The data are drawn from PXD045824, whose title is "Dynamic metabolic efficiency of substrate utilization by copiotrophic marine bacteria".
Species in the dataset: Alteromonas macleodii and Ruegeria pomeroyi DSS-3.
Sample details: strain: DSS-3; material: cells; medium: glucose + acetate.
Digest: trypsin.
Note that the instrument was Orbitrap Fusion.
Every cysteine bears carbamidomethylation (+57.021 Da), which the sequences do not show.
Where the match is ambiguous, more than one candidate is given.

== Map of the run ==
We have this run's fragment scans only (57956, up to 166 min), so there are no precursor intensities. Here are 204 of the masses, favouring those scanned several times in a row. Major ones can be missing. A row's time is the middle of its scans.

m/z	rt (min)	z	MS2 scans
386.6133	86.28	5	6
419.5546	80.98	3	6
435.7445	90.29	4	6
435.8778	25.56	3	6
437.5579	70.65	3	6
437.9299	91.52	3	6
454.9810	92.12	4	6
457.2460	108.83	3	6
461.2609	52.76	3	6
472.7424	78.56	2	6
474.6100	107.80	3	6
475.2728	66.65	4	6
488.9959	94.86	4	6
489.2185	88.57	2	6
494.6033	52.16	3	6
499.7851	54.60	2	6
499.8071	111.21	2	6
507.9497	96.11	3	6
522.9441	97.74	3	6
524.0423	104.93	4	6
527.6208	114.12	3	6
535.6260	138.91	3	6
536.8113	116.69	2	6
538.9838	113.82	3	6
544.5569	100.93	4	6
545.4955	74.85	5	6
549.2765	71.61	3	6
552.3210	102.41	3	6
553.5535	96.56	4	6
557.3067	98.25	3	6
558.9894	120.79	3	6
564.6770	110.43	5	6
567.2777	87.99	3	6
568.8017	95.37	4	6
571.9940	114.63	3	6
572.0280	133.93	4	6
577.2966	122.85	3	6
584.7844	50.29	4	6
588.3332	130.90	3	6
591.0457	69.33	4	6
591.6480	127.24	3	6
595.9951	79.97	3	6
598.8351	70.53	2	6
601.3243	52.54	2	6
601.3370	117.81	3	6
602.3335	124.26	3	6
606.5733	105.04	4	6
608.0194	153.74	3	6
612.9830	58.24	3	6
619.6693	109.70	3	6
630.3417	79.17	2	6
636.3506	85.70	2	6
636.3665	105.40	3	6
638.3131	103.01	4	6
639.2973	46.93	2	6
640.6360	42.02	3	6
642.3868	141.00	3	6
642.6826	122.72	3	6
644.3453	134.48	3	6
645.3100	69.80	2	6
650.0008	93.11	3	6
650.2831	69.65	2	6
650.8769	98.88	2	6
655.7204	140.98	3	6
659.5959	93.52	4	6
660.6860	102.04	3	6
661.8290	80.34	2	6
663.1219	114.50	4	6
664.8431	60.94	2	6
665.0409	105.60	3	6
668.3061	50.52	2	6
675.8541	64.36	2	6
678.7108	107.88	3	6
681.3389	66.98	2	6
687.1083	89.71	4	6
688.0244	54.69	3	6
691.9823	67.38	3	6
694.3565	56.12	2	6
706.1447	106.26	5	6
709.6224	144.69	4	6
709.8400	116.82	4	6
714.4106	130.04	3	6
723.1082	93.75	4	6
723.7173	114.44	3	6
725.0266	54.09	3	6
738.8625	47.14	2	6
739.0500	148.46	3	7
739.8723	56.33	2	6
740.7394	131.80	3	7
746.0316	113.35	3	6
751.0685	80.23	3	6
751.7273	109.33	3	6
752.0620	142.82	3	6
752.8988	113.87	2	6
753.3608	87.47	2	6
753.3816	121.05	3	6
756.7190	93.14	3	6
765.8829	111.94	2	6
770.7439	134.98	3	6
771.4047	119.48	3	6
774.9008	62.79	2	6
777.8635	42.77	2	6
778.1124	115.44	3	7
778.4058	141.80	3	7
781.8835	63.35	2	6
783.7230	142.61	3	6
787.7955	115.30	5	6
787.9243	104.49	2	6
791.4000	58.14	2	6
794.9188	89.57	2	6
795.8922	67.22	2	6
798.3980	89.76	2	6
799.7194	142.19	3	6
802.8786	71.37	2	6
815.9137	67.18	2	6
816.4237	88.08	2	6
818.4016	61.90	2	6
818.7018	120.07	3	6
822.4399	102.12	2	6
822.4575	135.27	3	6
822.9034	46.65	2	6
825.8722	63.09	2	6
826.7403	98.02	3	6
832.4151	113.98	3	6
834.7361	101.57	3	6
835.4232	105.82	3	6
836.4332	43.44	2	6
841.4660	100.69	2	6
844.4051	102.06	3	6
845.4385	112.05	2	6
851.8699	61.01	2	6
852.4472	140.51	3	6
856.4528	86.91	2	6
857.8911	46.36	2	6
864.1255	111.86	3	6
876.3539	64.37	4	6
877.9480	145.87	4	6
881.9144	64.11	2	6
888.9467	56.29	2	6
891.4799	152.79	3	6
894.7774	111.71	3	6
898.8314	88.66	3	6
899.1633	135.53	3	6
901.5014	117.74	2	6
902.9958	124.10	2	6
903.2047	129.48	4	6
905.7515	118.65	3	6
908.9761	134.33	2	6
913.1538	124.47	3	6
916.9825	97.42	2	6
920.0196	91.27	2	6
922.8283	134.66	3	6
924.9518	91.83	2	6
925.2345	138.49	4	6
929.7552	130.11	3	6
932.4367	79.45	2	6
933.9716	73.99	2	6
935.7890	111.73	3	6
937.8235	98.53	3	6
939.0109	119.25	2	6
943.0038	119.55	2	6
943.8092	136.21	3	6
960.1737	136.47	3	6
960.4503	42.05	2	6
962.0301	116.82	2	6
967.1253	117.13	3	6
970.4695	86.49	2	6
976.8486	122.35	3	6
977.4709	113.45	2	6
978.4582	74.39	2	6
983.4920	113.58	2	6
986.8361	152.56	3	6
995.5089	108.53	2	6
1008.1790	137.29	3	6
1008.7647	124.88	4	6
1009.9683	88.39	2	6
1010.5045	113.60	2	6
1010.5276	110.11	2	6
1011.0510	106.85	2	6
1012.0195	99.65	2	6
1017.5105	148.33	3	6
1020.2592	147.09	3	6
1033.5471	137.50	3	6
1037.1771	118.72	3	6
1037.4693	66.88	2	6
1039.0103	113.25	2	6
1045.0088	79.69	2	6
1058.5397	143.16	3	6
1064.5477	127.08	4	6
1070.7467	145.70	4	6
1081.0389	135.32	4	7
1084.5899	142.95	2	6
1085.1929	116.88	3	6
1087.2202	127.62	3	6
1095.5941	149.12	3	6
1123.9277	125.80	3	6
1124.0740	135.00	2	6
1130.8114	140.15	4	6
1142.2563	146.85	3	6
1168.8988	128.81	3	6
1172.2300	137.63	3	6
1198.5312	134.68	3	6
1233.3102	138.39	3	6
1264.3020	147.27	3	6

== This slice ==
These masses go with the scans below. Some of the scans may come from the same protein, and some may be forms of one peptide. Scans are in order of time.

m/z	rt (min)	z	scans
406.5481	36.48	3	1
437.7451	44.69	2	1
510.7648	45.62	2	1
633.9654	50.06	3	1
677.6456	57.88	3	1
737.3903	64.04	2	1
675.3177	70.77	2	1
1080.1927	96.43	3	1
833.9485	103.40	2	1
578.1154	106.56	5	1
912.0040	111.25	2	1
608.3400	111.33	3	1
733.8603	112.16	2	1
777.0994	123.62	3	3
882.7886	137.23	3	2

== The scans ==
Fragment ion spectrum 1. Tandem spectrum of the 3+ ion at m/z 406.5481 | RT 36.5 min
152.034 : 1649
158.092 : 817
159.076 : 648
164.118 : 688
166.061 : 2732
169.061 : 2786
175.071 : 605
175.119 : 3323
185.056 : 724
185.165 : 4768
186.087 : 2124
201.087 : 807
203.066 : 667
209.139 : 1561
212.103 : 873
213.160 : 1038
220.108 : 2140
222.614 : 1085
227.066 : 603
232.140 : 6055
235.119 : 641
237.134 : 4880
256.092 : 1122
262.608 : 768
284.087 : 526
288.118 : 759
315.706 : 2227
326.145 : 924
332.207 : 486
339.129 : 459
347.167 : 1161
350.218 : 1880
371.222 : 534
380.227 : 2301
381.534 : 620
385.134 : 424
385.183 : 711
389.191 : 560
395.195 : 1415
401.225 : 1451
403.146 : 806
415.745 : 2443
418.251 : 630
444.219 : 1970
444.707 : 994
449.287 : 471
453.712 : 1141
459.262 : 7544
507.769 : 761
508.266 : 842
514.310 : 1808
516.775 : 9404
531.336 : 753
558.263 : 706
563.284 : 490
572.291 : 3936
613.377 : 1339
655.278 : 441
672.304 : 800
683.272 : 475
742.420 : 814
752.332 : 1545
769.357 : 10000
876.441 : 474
Best match: VIVHPNNPDGR - 0.90; else GQDSAEVISRR - 0.05
Fragment matches, taking the likeliest candidate:
158.092: y1-NH3
175.119: y1
185.165: a2
213.160: b2
222.614: y4++
232.140: y2
326.145: internal PNN
347.167: y3
350.218: internal IVH
385.183: y7++
444.219: y4
444.707: y8-H2O++
449.287: b4
453.712: y8++
558.263: y5
655.278: y6-NH3
672.304: y6
752.332: y7-NH3
769.357: y7

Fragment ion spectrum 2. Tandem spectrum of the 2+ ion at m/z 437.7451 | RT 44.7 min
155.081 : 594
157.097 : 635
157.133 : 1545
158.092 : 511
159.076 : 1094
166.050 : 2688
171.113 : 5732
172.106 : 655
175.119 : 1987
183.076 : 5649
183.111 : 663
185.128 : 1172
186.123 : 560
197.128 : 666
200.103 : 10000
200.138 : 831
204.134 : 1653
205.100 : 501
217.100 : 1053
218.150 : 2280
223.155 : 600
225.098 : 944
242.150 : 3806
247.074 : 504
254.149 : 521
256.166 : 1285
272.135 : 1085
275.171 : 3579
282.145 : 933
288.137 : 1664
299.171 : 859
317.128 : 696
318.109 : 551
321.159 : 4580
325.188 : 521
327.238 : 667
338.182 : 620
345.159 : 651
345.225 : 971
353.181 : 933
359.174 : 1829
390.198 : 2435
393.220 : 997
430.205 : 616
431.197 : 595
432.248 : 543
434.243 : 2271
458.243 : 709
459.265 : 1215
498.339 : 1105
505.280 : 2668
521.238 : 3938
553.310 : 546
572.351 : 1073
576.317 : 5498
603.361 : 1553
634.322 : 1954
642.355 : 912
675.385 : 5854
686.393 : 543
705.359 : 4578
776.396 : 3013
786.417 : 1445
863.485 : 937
Best match: no confident match
A peptide near this m/z would explain some peaks: VAAIMDAGK, charge 2, m/z 438.24; its peaks: b2 171.113, y2 204.134, b3 242.150, y3 275.171, y4 390.198, y5 521.238, y6 634.322, y7 705.359, y8 776.396

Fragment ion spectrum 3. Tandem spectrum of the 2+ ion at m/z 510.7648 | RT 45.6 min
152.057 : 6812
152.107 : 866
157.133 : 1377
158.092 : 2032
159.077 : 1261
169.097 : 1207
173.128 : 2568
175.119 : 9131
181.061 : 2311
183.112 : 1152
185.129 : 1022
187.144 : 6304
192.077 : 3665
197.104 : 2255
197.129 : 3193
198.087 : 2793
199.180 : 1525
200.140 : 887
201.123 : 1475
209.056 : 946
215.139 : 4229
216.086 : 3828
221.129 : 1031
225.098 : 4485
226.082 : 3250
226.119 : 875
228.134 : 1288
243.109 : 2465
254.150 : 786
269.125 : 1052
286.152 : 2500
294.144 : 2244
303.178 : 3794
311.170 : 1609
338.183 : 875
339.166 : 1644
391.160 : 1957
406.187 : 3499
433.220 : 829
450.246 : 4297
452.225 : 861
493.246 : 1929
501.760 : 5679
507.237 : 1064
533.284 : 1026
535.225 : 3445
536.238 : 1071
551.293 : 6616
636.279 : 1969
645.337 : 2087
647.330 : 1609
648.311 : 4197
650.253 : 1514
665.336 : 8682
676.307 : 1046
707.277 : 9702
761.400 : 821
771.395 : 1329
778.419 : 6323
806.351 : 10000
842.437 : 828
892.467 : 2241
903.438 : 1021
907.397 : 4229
Best match: QNLNTFQR - 0.99
Fragment matches:
158.092: y1-NH3
175.119: y1
200.140: internal NL-CO
225.098: b2-H2O
226.082: b2-NH3
228.134: internal NL
243.109: b2
286.152: y2-NH3
303.178: y2
338.183: b3-H2O
339.166: b3-NH3
433.220: y3-NH3
450.246: y3
452.225: b4-H2O
501.760: prec-H2O++
533.284: y4-H2O
551.293: y4
647.330: y5-H2O
648.311: y5-NH3
665.336: y5
761.400: y6-NH3
778.419: y6
892.467: y7

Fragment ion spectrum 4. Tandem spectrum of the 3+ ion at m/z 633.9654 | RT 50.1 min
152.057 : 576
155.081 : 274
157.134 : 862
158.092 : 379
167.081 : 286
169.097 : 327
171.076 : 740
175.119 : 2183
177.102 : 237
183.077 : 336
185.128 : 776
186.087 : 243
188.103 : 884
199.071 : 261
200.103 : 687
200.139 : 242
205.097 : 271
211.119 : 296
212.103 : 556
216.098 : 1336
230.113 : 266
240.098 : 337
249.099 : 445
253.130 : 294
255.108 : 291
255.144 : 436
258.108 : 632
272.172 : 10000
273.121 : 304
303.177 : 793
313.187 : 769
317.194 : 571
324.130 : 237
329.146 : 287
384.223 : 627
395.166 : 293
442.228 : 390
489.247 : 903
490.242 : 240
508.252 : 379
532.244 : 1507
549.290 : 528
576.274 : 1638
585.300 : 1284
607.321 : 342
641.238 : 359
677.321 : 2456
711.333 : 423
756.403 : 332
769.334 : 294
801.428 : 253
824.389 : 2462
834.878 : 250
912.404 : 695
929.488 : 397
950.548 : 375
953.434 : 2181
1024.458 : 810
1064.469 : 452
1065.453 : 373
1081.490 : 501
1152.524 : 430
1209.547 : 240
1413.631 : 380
Best match: NTGFANPSAKPDDPTDPR - 0.90
Fragment matches:
158.092: y1-NH3
175.119: y1
188.103: a2
199.071: b2-NH3
216.098: b2
255.108: b3-H2O
255.144: y2-NH3
272.172: y2
273.121: b3
384.223: internal PSAK
585.300: y5
641.238: internal PDDPTD
912.404: y8
Further peaks fit a co-eluting peptide: LAQEFTSGEGAR, charge 2, m/z 633.31; its peaks: b2 185.128, y3 303.177, b3 313.187, b4 442.228, y6 576.274, y7 677.321, y8 824.389, y9 953.434, y10 1081.490, y11 1152.524

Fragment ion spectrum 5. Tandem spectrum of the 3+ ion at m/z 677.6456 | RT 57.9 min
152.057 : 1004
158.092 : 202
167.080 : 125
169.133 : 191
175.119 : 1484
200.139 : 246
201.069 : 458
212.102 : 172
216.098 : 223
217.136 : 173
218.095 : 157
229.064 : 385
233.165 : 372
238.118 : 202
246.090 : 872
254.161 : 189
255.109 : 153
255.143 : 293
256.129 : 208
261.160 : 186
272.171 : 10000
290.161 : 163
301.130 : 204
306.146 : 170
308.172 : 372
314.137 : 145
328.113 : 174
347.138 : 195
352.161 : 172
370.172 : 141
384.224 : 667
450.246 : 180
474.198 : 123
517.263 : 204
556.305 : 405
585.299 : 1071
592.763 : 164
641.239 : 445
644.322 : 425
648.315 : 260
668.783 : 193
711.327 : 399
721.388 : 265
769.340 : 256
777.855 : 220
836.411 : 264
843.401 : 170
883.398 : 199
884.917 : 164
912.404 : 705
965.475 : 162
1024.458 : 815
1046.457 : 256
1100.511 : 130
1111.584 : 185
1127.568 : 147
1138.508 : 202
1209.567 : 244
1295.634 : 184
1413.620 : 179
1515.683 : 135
Against scan 4, this peptide measures about 131.04 Da heavier. Shared peaks include that scan's y1, y2, y5 and y8. Shifted by that mass: scan 4's b2 to 347.138 (b3 here).
Best match: MNTGFANPSAKPDDPTDPR - 0.90
Fragment matches:
158.092: y1-NH3
175.119: y1
200.139: internal AK
212.102: internal NP
216.098: internal NT
218.095: a2
229.064: b2-NH3
238.118: internal PSA-H2O
246.090: b2
254.161: y2-H2O
255.143: y2-NH3
256.129: internal PSA
272.171: y2
306.146: internal TGF
314.137: internal DPT
328.113: internal PDD
347.138: b3
370.172: y3-NH3
384.224: internal PSAK
585.299: y5
641.239: internal PDDPTD
648.315: y12++
884.917: y17-NH3++
912.404: y8

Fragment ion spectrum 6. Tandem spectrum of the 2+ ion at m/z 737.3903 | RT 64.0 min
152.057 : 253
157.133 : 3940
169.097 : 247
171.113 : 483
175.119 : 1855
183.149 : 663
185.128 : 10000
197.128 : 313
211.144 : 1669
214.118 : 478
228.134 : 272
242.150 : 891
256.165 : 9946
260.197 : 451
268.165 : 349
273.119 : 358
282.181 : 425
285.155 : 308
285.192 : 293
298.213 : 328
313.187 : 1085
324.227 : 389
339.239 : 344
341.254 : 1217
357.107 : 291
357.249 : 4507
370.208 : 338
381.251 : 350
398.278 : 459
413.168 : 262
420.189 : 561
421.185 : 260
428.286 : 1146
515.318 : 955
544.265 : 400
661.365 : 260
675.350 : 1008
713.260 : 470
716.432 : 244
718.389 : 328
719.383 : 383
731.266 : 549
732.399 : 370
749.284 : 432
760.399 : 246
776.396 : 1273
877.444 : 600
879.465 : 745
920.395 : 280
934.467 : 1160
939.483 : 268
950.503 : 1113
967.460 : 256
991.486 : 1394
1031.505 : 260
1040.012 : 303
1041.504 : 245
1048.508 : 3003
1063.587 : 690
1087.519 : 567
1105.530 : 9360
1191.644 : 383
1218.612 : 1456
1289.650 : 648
Best match: LAALGGGGTTCSAPLK - 0.99
Fragment matches:
157.133: a2
169.097: internal AP
171.113: internal LG
183.149: internal PL-CO
185.128: b2
211.144: internal PL
228.134: internal LGG
242.150: internal ALG
256.165: b3
260.197: y2
273.119: internal GGGT
282.181: internal APL
285.155: internal LGGG
313.187: internal AALG
339.239: y3-H2O
357.249: y3
428.286: y4
515.318: y5
544.265: y12-H2O++
675.350: y6
776.396: y7
877.444: y8
934.467: y9
991.486: y10
1048.508: y11
1087.519: y12-H2O
1105.530: y12
1218.612: y13
1289.650: y14

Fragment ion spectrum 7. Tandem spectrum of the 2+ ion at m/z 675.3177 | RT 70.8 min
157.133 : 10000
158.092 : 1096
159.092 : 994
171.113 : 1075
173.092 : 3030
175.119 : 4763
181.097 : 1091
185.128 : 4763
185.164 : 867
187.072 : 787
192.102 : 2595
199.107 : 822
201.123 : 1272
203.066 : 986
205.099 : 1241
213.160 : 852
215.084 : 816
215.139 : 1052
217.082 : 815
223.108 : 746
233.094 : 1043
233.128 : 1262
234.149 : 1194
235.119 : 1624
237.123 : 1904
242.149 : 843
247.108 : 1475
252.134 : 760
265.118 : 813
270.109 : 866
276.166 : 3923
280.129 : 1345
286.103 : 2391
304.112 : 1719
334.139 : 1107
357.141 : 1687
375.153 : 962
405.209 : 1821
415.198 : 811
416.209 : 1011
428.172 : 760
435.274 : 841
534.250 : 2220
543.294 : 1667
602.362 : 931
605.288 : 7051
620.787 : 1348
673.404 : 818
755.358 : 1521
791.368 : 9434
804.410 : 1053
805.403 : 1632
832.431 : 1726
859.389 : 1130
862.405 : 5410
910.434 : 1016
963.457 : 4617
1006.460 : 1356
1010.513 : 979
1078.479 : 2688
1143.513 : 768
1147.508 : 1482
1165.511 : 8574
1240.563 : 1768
Best match: ALSDTAWAEETR - 0.99
Fragment matches:
157.133: a2
158.092: y1-NH3
159.092: imm W
173.092: internal TA
175.119: y1
185.128: b2
201.123: internal LS
203.066: internal SD
217.082: internal DT
276.166: y2
286.103: internal SDT-H2O
304.112: internal SDT
375.153: internal SDTA
405.209: y3
534.250: y4
605.288: y5
791.368: y6
862.405: y7
963.457: y8
1078.479: y9
1147.508: y10-H2O
1165.511: y10

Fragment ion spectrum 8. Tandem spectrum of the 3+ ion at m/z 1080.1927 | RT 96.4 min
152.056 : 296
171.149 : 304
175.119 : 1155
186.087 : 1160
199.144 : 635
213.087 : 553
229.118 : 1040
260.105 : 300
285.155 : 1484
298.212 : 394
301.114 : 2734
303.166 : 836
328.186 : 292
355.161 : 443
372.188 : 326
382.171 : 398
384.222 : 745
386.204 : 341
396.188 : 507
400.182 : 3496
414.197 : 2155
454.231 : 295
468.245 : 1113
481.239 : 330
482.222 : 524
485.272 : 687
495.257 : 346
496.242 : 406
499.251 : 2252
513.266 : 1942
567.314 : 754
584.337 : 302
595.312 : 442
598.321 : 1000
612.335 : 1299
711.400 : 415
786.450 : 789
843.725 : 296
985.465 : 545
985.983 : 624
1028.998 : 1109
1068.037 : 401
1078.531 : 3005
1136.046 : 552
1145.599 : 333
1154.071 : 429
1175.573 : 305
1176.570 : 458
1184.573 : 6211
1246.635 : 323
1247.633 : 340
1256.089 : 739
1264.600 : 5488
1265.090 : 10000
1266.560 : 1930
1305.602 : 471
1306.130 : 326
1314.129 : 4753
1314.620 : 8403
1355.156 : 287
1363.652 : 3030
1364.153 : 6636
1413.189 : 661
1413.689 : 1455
Best match: IDGQVVVCPDVSGSMTCAVTGYRPGATSVVR - 0.90
Fragment matches:
171.149: internal VV-CO
175.119: y1
186.087: internal GQ
199.144: internal VV
213.087: internal PD
229.118: b2
260.105: internal VC
285.155: internal GQV
298.212: internal VVV
301.114: internal DGQ
384.222: internal GQVV
386.204: a4
396.188: b4-H2O
400.182: internal DGQV
414.197: b4
485.272: a5
495.257: b5-H2O
496.242: b5-NH3
513.266: b5
584.337: a6
595.312: b6-NH3
612.335: b6
711.400: b7
786.450: y8
1028.998: y20++
1078.531: y21++
1136.046: y22++
1145.599: y11-NH3
1175.573: y23-H2O++
1184.573: y23++
1264.600: y24++
1305.602: y25-NH3++
1314.129: y25++
1314.620: y25++ M+1
1355.156: y26-NH3++
1363.652: y26++
1364.153: y26++ M+1
1413.189: y27++
1413.689: y27++ M+1

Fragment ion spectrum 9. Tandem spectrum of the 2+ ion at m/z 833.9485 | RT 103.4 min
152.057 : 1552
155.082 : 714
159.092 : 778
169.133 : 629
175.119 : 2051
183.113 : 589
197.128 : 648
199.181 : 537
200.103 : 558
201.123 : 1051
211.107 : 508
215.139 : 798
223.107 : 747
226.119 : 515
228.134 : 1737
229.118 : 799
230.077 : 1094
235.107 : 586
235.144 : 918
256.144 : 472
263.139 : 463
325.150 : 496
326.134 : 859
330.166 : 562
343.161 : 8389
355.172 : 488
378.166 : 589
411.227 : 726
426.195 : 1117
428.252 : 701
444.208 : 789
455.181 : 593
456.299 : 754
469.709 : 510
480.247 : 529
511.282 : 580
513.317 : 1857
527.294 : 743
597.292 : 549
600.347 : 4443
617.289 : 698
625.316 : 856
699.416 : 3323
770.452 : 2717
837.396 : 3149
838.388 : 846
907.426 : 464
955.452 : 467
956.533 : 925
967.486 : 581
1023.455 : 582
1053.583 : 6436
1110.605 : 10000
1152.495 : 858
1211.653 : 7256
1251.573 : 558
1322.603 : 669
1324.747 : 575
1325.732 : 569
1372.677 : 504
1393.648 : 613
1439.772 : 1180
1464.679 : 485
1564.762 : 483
Best match: LNDLTGPWAVSGPALR - 0.99
Fragment matches:
155.082: internal GP
159.092: imm W
175.119: y1
197.128: internal LT-H2O
201.123: internal DL-CO
211.107: b2-NH3
215.139: internal LT
226.119: internal GPA
228.134: b2
229.118: internal DL
230.077: internal ND
325.150: b3-H2O
326.134: b3-NH3
330.166: internal DLT
343.161: b3
444.208: internal NDLT
513.317: y5
527.294: y10++
597.292: b6-NH3
600.347: y6
699.416: y7
770.452: y8
956.533: y9
1053.583: y10
1110.605: y11
1211.653: y12
1324.747: y13
1439.772: y14
Further peaks fit a co-eluting peptide: QASNAGPVAELAAAVEADPDNHQAR, charge 3, m/z 834.74; its peaks: b2 200.103, y5 625.316, y7 837.396, y9 1023.455, y11 1251.573, y12 1322.603, y13 1393.648, y14 1464.679

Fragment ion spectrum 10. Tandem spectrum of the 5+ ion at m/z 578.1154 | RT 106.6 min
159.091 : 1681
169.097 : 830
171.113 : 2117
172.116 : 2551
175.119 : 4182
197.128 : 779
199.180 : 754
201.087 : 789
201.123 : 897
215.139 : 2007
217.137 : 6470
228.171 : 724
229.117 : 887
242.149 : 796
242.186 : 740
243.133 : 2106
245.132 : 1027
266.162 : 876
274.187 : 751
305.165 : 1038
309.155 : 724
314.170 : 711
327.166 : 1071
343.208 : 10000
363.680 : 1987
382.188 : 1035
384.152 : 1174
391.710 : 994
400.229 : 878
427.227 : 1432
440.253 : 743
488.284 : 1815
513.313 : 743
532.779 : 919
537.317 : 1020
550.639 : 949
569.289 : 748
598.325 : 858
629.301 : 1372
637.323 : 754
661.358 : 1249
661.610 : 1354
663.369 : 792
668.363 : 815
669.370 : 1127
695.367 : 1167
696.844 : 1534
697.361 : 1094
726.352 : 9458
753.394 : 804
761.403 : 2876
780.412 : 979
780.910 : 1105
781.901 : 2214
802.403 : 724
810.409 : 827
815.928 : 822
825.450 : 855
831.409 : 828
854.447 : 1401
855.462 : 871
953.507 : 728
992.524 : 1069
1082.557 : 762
Best match: MIHKNWAELIKPTQLEVKPGNDPAR via the M+1 peak - 0.90
Fragment matches:
159.091: imm W
169.097: internal PA
175.119: y1
201.087: internal AE
201.123: internal EV-CO
215.139: internal EL-CO
217.137: a2
228.171: internal VK
229.117: internal EV
242.149: internal QL
242.186: internal IK
243.133: internal EL
245.132: b2
266.162: internal HK
309.155: internal PTQ-H2O
314.170: internal AEL
327.166: internal PTQ
343.208: y3
363.680: y7++
382.188: b3
384.152: internal PGND
440.253: internal PTQL
532.779: y10-H2O++
550.639: y15+++
569.289: internal PTQLE
598.325: y11++
629.301: y6
668.363: internal PTQLEV
669.370: internal PTQLEV M+1
726.352: y7
761.403: y14++
810.409: b6
825.450: y15++
854.447: y8
953.507: y9
1082.557: y10

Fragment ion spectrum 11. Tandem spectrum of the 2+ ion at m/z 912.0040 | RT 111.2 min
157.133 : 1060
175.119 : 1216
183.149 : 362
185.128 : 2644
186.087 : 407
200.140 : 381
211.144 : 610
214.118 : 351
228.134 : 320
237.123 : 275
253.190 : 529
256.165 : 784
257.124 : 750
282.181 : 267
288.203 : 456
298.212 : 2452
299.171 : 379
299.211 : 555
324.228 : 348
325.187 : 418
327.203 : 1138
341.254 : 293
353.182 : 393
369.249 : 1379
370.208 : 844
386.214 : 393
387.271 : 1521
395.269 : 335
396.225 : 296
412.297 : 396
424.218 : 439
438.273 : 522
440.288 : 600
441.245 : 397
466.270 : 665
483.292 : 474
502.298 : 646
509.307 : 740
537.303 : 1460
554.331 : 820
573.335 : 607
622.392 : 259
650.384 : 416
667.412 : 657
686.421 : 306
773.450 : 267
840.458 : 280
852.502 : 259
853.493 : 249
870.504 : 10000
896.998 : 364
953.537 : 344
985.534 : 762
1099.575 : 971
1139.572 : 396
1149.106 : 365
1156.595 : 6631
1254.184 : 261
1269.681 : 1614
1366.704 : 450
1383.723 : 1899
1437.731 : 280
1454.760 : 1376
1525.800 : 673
Best match: ALLAANIGNDPSLADVIR - 0.99
Fragment matches:
157.133: a2
175.119: y1
185.128: b2
186.087: internal AN
200.140: internal NI-CO
228.134: internal NI
256.165: internal LAA
257.124: internal AAN
288.203: y2
298.212: b3
299.171: internal ANI
341.254: a4
369.249: b4
370.208: internal LAAN
387.271: y3
440.288: b5
502.298: y4
537.303: b6-NH3
554.331: b6
573.335: y5
650.384: b7-NH3
667.412: b7
686.421: y6
773.450: y7
870.504: y8
985.534: y9
1099.575: y10
1139.572: y11-NH3
1156.595: y11
1269.681: y12
1366.704: y13-NH3
1383.723: y13
1437.731: y14-NH3
1454.760: y14
1525.800: y15

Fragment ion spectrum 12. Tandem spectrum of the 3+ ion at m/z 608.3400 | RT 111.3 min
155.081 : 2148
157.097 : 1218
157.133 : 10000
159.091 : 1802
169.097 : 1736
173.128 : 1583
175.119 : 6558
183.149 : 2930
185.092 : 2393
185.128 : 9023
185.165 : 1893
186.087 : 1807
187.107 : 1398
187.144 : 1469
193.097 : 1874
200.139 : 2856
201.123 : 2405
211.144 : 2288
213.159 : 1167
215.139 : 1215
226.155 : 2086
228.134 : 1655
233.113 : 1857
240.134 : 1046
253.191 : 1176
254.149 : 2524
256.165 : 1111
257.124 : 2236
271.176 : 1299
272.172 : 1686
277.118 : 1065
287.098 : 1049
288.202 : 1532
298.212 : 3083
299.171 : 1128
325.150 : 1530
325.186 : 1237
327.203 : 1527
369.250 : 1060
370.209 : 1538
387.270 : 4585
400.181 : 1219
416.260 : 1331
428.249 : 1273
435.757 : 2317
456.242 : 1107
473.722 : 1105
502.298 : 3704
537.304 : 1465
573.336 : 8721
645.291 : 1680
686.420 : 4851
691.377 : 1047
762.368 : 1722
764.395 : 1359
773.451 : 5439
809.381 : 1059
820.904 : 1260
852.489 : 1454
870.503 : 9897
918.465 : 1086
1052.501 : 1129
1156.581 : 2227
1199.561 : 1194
The same neutral mass as scan 11, in a different charge state and at about the same time. The peaks in common include scan 11's y1, y2, y3, y4, y5, y6, y7 and y8.
Best match: ALLAANIGNDPSLADVIR - 0.99
Fragment matches:
157.097: internal PS-CO
157.133: a2
173.128: internal SL-CO
175.119: y1
185.092: internal PS
185.128: b2
185.165: internal VI-CO
186.087: internal AN
200.139: internal NI-CO
201.123: internal SL
213.159: internal VI
228.134: internal NI
256.165: internal LAA
257.124: internal AAN
271.176: y2-NH3
287.098: internal GND
288.202: y2
298.212: b3
299.171: internal ANI
369.250: b4
370.209: internal LAAN
387.270: y3
400.181: internal IGND
435.757: y8++
502.298: y4
537.304: b6-NH3
573.336: y5
686.420: y6
773.451: y7
852.489: y8-H2O
870.503: y8

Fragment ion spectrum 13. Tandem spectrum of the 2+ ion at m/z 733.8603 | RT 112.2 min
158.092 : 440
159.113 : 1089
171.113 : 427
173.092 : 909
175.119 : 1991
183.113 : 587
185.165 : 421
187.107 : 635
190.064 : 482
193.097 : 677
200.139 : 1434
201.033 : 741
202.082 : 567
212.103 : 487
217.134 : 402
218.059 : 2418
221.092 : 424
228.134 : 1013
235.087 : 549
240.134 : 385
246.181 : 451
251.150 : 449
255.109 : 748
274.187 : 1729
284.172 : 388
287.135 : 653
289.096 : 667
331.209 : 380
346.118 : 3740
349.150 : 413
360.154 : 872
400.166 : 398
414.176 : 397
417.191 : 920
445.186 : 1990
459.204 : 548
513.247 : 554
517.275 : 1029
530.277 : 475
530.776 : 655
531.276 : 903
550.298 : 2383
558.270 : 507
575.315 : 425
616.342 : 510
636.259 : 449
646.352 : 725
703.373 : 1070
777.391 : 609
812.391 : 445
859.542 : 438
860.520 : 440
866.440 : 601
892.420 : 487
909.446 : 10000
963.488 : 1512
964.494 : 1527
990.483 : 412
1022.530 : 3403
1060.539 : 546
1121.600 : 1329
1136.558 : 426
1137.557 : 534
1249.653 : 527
Best match: GCQVLPFDFEVR - 0.99
Fragment matches:
158.092: y1-NH3
175.119: y1
190.064: a2
200.139: internal QV-CO
218.059: b2
228.134: internal QV
274.187: y2
289.096: internal CQ
346.118: b3
360.154: internal PFD
417.191: a4
445.186: b4
530.277: a5
550.298: y4
558.270: b5
812.391: y6
892.420: y7-NH3
909.446: y7
1022.530: y8
1121.600: y9
1249.653: y10
Further peaks fit a co-eluting peptide: SNFLLHYNFPPYSVGEVGR, charge 3, m/z 732.70; its peaks: b2 202.082, y3 331.209, b3 349.150, y5 517.275, b5 575.315, y6 616.342, y7 703.373, y8 866.440, y9 963.488, y10 1060.539, b9 1136.558

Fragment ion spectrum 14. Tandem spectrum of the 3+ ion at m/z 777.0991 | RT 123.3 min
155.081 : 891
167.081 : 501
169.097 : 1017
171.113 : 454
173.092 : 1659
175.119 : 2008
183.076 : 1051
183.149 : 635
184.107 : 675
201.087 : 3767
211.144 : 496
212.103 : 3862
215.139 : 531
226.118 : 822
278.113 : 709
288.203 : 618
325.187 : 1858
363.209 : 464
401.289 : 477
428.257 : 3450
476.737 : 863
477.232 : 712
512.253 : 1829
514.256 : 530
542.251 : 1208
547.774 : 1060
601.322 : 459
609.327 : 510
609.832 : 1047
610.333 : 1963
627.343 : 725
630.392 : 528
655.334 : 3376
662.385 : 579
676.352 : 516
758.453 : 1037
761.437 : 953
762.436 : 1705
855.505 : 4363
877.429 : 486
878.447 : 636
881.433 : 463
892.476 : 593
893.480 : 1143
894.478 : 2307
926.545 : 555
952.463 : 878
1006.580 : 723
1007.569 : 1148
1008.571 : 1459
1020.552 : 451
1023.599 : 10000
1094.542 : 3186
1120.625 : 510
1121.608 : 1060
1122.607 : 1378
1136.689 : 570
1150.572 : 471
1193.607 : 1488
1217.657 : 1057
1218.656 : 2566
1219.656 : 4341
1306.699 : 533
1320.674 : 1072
Best match: AFWHLPEAAAVLPAPGASALIAR - 0.99
Fragment matches:
155.081: internal PG
169.097: internal PA
171.113: internal AV
173.092: internal EA-CO
175.119: y1
183.076: internal EA-H2O
183.149: internal LP-CO
201.087: internal EA
211.144: internal LP
226.118: internal APG
428.257: y9++
476.737: b8++
512.253: b9++
514.256: a4
542.251: b4
547.774: b10++
627.343: a5
630.392: y6
655.334: b5
758.453: y8
855.505: y9
881.433: b7
926.545: y10
952.463: b8
1006.580: y11-NH3
1023.599: y11
1094.542: b10
1120.625: y22-H2O++
1136.689: y12
1193.607: b11
1306.699: b12

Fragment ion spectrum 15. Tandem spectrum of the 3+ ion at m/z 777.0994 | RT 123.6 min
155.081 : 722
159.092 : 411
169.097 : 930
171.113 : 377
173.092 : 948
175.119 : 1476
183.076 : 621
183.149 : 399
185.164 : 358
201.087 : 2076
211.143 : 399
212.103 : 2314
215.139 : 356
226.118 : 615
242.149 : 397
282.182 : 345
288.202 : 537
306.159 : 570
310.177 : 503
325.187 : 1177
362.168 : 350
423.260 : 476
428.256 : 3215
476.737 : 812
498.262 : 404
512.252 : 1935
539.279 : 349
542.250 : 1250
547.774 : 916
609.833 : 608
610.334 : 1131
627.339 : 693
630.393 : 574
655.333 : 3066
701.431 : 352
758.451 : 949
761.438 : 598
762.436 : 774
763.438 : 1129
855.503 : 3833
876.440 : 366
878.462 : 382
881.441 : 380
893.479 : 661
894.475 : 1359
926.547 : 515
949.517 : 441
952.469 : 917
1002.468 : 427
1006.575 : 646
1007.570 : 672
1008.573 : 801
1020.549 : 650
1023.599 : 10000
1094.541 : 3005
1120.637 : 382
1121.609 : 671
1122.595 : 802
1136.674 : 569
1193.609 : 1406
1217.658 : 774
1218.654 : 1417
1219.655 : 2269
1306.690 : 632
The same precursor as scan 14 and at about the same time. The peaks in common include that scan's y1, y6, y8, y9, y9++, y10, y11 and y12.
Best match: AFWHLPEAAAVLPAPGASALIAR - 0.99
Fragment matches:
155.081: internal PG
159.092: imm W
169.097: internal PA
171.113: internal AV
173.092: internal EA-CO
175.119: y1
183.076: internal EA-H2O
183.149: internal LP-CO
201.087: internal EA
211.143: internal LP
226.118: internal APG
242.149: internal AAV
282.182: internal LPA
428.256: y9++
476.737: b8++
512.252: b9++
539.279: internal PEAAAV
542.250: b4
547.774: b10++
627.339: a5
630.393: y6
655.333: b5
701.431: y7
758.451: y8
855.503: y9
926.547: y10
952.469: b8
1006.575: y11-NH3
1007.570: y11-NH3 M+1
1008.573: y11-NH3 M+2
1023.599: y11
1094.541: b10
1136.674: y12
1193.609: b11
1306.690: b12

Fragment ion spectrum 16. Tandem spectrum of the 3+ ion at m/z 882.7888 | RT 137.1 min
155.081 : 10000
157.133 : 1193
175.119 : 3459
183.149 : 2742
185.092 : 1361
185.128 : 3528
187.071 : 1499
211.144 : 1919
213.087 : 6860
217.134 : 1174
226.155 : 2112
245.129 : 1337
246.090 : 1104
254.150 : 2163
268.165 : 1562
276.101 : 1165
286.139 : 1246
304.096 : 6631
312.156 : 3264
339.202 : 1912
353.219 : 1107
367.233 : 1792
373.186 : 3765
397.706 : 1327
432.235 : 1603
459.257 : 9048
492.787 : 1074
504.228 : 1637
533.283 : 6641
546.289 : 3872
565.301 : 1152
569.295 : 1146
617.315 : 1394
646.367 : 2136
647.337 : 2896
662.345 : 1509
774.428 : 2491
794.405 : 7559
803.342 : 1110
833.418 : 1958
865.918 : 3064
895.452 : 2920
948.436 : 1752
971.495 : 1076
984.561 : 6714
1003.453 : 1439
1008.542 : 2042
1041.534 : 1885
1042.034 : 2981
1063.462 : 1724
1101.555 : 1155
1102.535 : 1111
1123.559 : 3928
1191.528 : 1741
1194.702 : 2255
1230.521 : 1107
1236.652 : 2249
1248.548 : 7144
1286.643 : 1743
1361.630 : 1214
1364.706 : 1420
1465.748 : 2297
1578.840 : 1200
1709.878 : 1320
Best match: GPVPDVPFQMLTQLDLTPQHWAR - 0.99
Fragment matches:
155.081: b2
175.119: y1
226.155: a3
254.150: b3
312.156: internal VPD
373.186: internal PFQ
397.706: y6++
432.235: y3
504.228: internal PFQM
565.301: b6
569.295: y4
617.315: internal PFQML
662.345: b7
794.405: y6
895.452: y7
1008.542: y8
1041.534: y17++
1042.034: y17++ M+1
1123.559: y9
1236.652: y10
1286.643: y22-NH3++
1364.706: y11
1465.748: y12
1578.840: y13
1709.878: y14
Further peaks fit a co-eluting peptide: IAVSLAEGTQMNAIGGADDWTSPGGTK, charge 3, m/z 883.09; its peaks: b2 185.128, y5 459.257, y6 546.289, y7 647.337, y8 833.418, y9 948.436, y10 1063.462, b11 1101.555, y12 1191.528, y13 1248.548, y14 1361.630

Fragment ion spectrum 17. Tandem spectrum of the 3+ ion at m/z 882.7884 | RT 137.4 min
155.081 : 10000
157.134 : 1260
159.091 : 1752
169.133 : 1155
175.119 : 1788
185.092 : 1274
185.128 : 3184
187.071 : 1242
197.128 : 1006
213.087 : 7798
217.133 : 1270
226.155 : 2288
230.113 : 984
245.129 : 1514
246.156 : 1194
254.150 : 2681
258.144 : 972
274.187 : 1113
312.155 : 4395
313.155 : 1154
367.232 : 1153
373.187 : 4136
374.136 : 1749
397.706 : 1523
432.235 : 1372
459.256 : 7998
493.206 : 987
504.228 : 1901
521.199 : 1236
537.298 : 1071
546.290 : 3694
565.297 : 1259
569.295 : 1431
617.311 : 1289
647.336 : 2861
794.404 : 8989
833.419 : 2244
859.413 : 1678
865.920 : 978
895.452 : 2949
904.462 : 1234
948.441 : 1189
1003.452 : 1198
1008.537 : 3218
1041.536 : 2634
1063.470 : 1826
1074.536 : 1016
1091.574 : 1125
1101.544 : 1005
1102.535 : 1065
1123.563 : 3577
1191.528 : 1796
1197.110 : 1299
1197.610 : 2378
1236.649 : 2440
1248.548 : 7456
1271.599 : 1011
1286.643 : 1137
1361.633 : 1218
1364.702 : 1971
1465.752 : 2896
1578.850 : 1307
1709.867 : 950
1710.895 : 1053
Same precursor as scan 16 and at about the same time. Shared peaks include that scan's y8, y9, y10, y11, y12, y13, y14 and y17++.
Best match: GPVPDVPFQMLTQLDLTPQHWAR - 0.99
Fragment matches:
155.081: b2
159.091: imm W
169.133: internal PV-CO
175.119: y1
185.092: internal PD-CO
197.128: internal PV
213.087: internal PD
217.133: internal PF-CO
226.155: a3
230.113: internal TQ
245.129: internal PF
246.156: y2
254.150: b3
312.155: internal VPD
373.187: internal PFQ
397.706: y6++
432.235: y3
504.228: internal PFQM
537.298: a6
565.297: b6
569.295: y4
617.311: internal PFQML
794.404: y6
895.452: y7
1008.537: y8
1041.536: y17++
1123.563: y9
1197.110: y20++
1197.610: y20++ M+1
1236.649: y10
1286.643: y22-NH3++
1364.702: y11
1465.752: y12
1578.850: y13
1709.867: y14
Further peaks fit a co-eluting peptide: IAVSLAEGTQMNAIGGADDWTSPGGTK, charge 3, m/z 883.09; its peaks: b2 185.128, y5 459.256, y6 546.290, y7 647.336, y8 833.419, y9 948.441, y10 1063.470, y12 1191.528, y13 1248.548, y14 1361.633

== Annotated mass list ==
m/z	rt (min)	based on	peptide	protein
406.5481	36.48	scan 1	VIVHPNNPDGR	cobC
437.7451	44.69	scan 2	no label	-
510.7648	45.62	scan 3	QNLNTFQR	TROVE domain protein (Q5LWW2)
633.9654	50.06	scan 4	NTGFANPSAKPDDPTDPR	cobC
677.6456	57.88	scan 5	MNTGFANPSAKPDDPTDPR	cobC
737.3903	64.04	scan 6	LAALGGGGTTCSAPLK	TROVE domain protein (Q5LWW2)
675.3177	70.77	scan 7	ALSDTAWAEETR	cobC
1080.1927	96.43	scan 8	IDGQVVVCPDVSGSMTCAVTGYRPGATSVVR	TROVE domain protein (Q5LWW2)
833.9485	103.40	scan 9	LNDLTGPWAVSGPALR	cobC
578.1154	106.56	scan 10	MIHKNWAELIKPTQLEVKPGNDPAR via the M+1 peak	rpoA
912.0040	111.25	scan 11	ALLAANIGNDPSLADVIR	TROVE domain protein (Q5LWW2)
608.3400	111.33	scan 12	ALLAANIGNDPSLADVIR	TROVE domain protein (Q5LWW2)
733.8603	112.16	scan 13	GCQVLPFDFEVR	TROVE domain protein (Q5LWW2)
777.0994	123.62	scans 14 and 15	AFWHLPEAAAVLPAPGASALIAR	cobC
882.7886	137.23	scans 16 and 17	GPVPDVPFQMLTQLDLTPQHWAR	TROVE domain protein (Q5LWW2)

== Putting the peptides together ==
- Scans 1, 4, 5, 7, 9, 14 and 15: 6 peptides of threonine-phosphate decarboxylase (cobC, Q3V7J2). These scans cover residues 1-19, 82-104, 145-155, 221-236 and 241-252 of its 329 residues.
- Scans 3, 6, 8, 11, 12, 13, 16 and 17: 6 peptides of TROVE domain protein (SPO0157, Q5LWW2). These scans cover residues 197-214, 258-280, 292-299, 365-395, 413-424 and 441-456 of its 560 residues.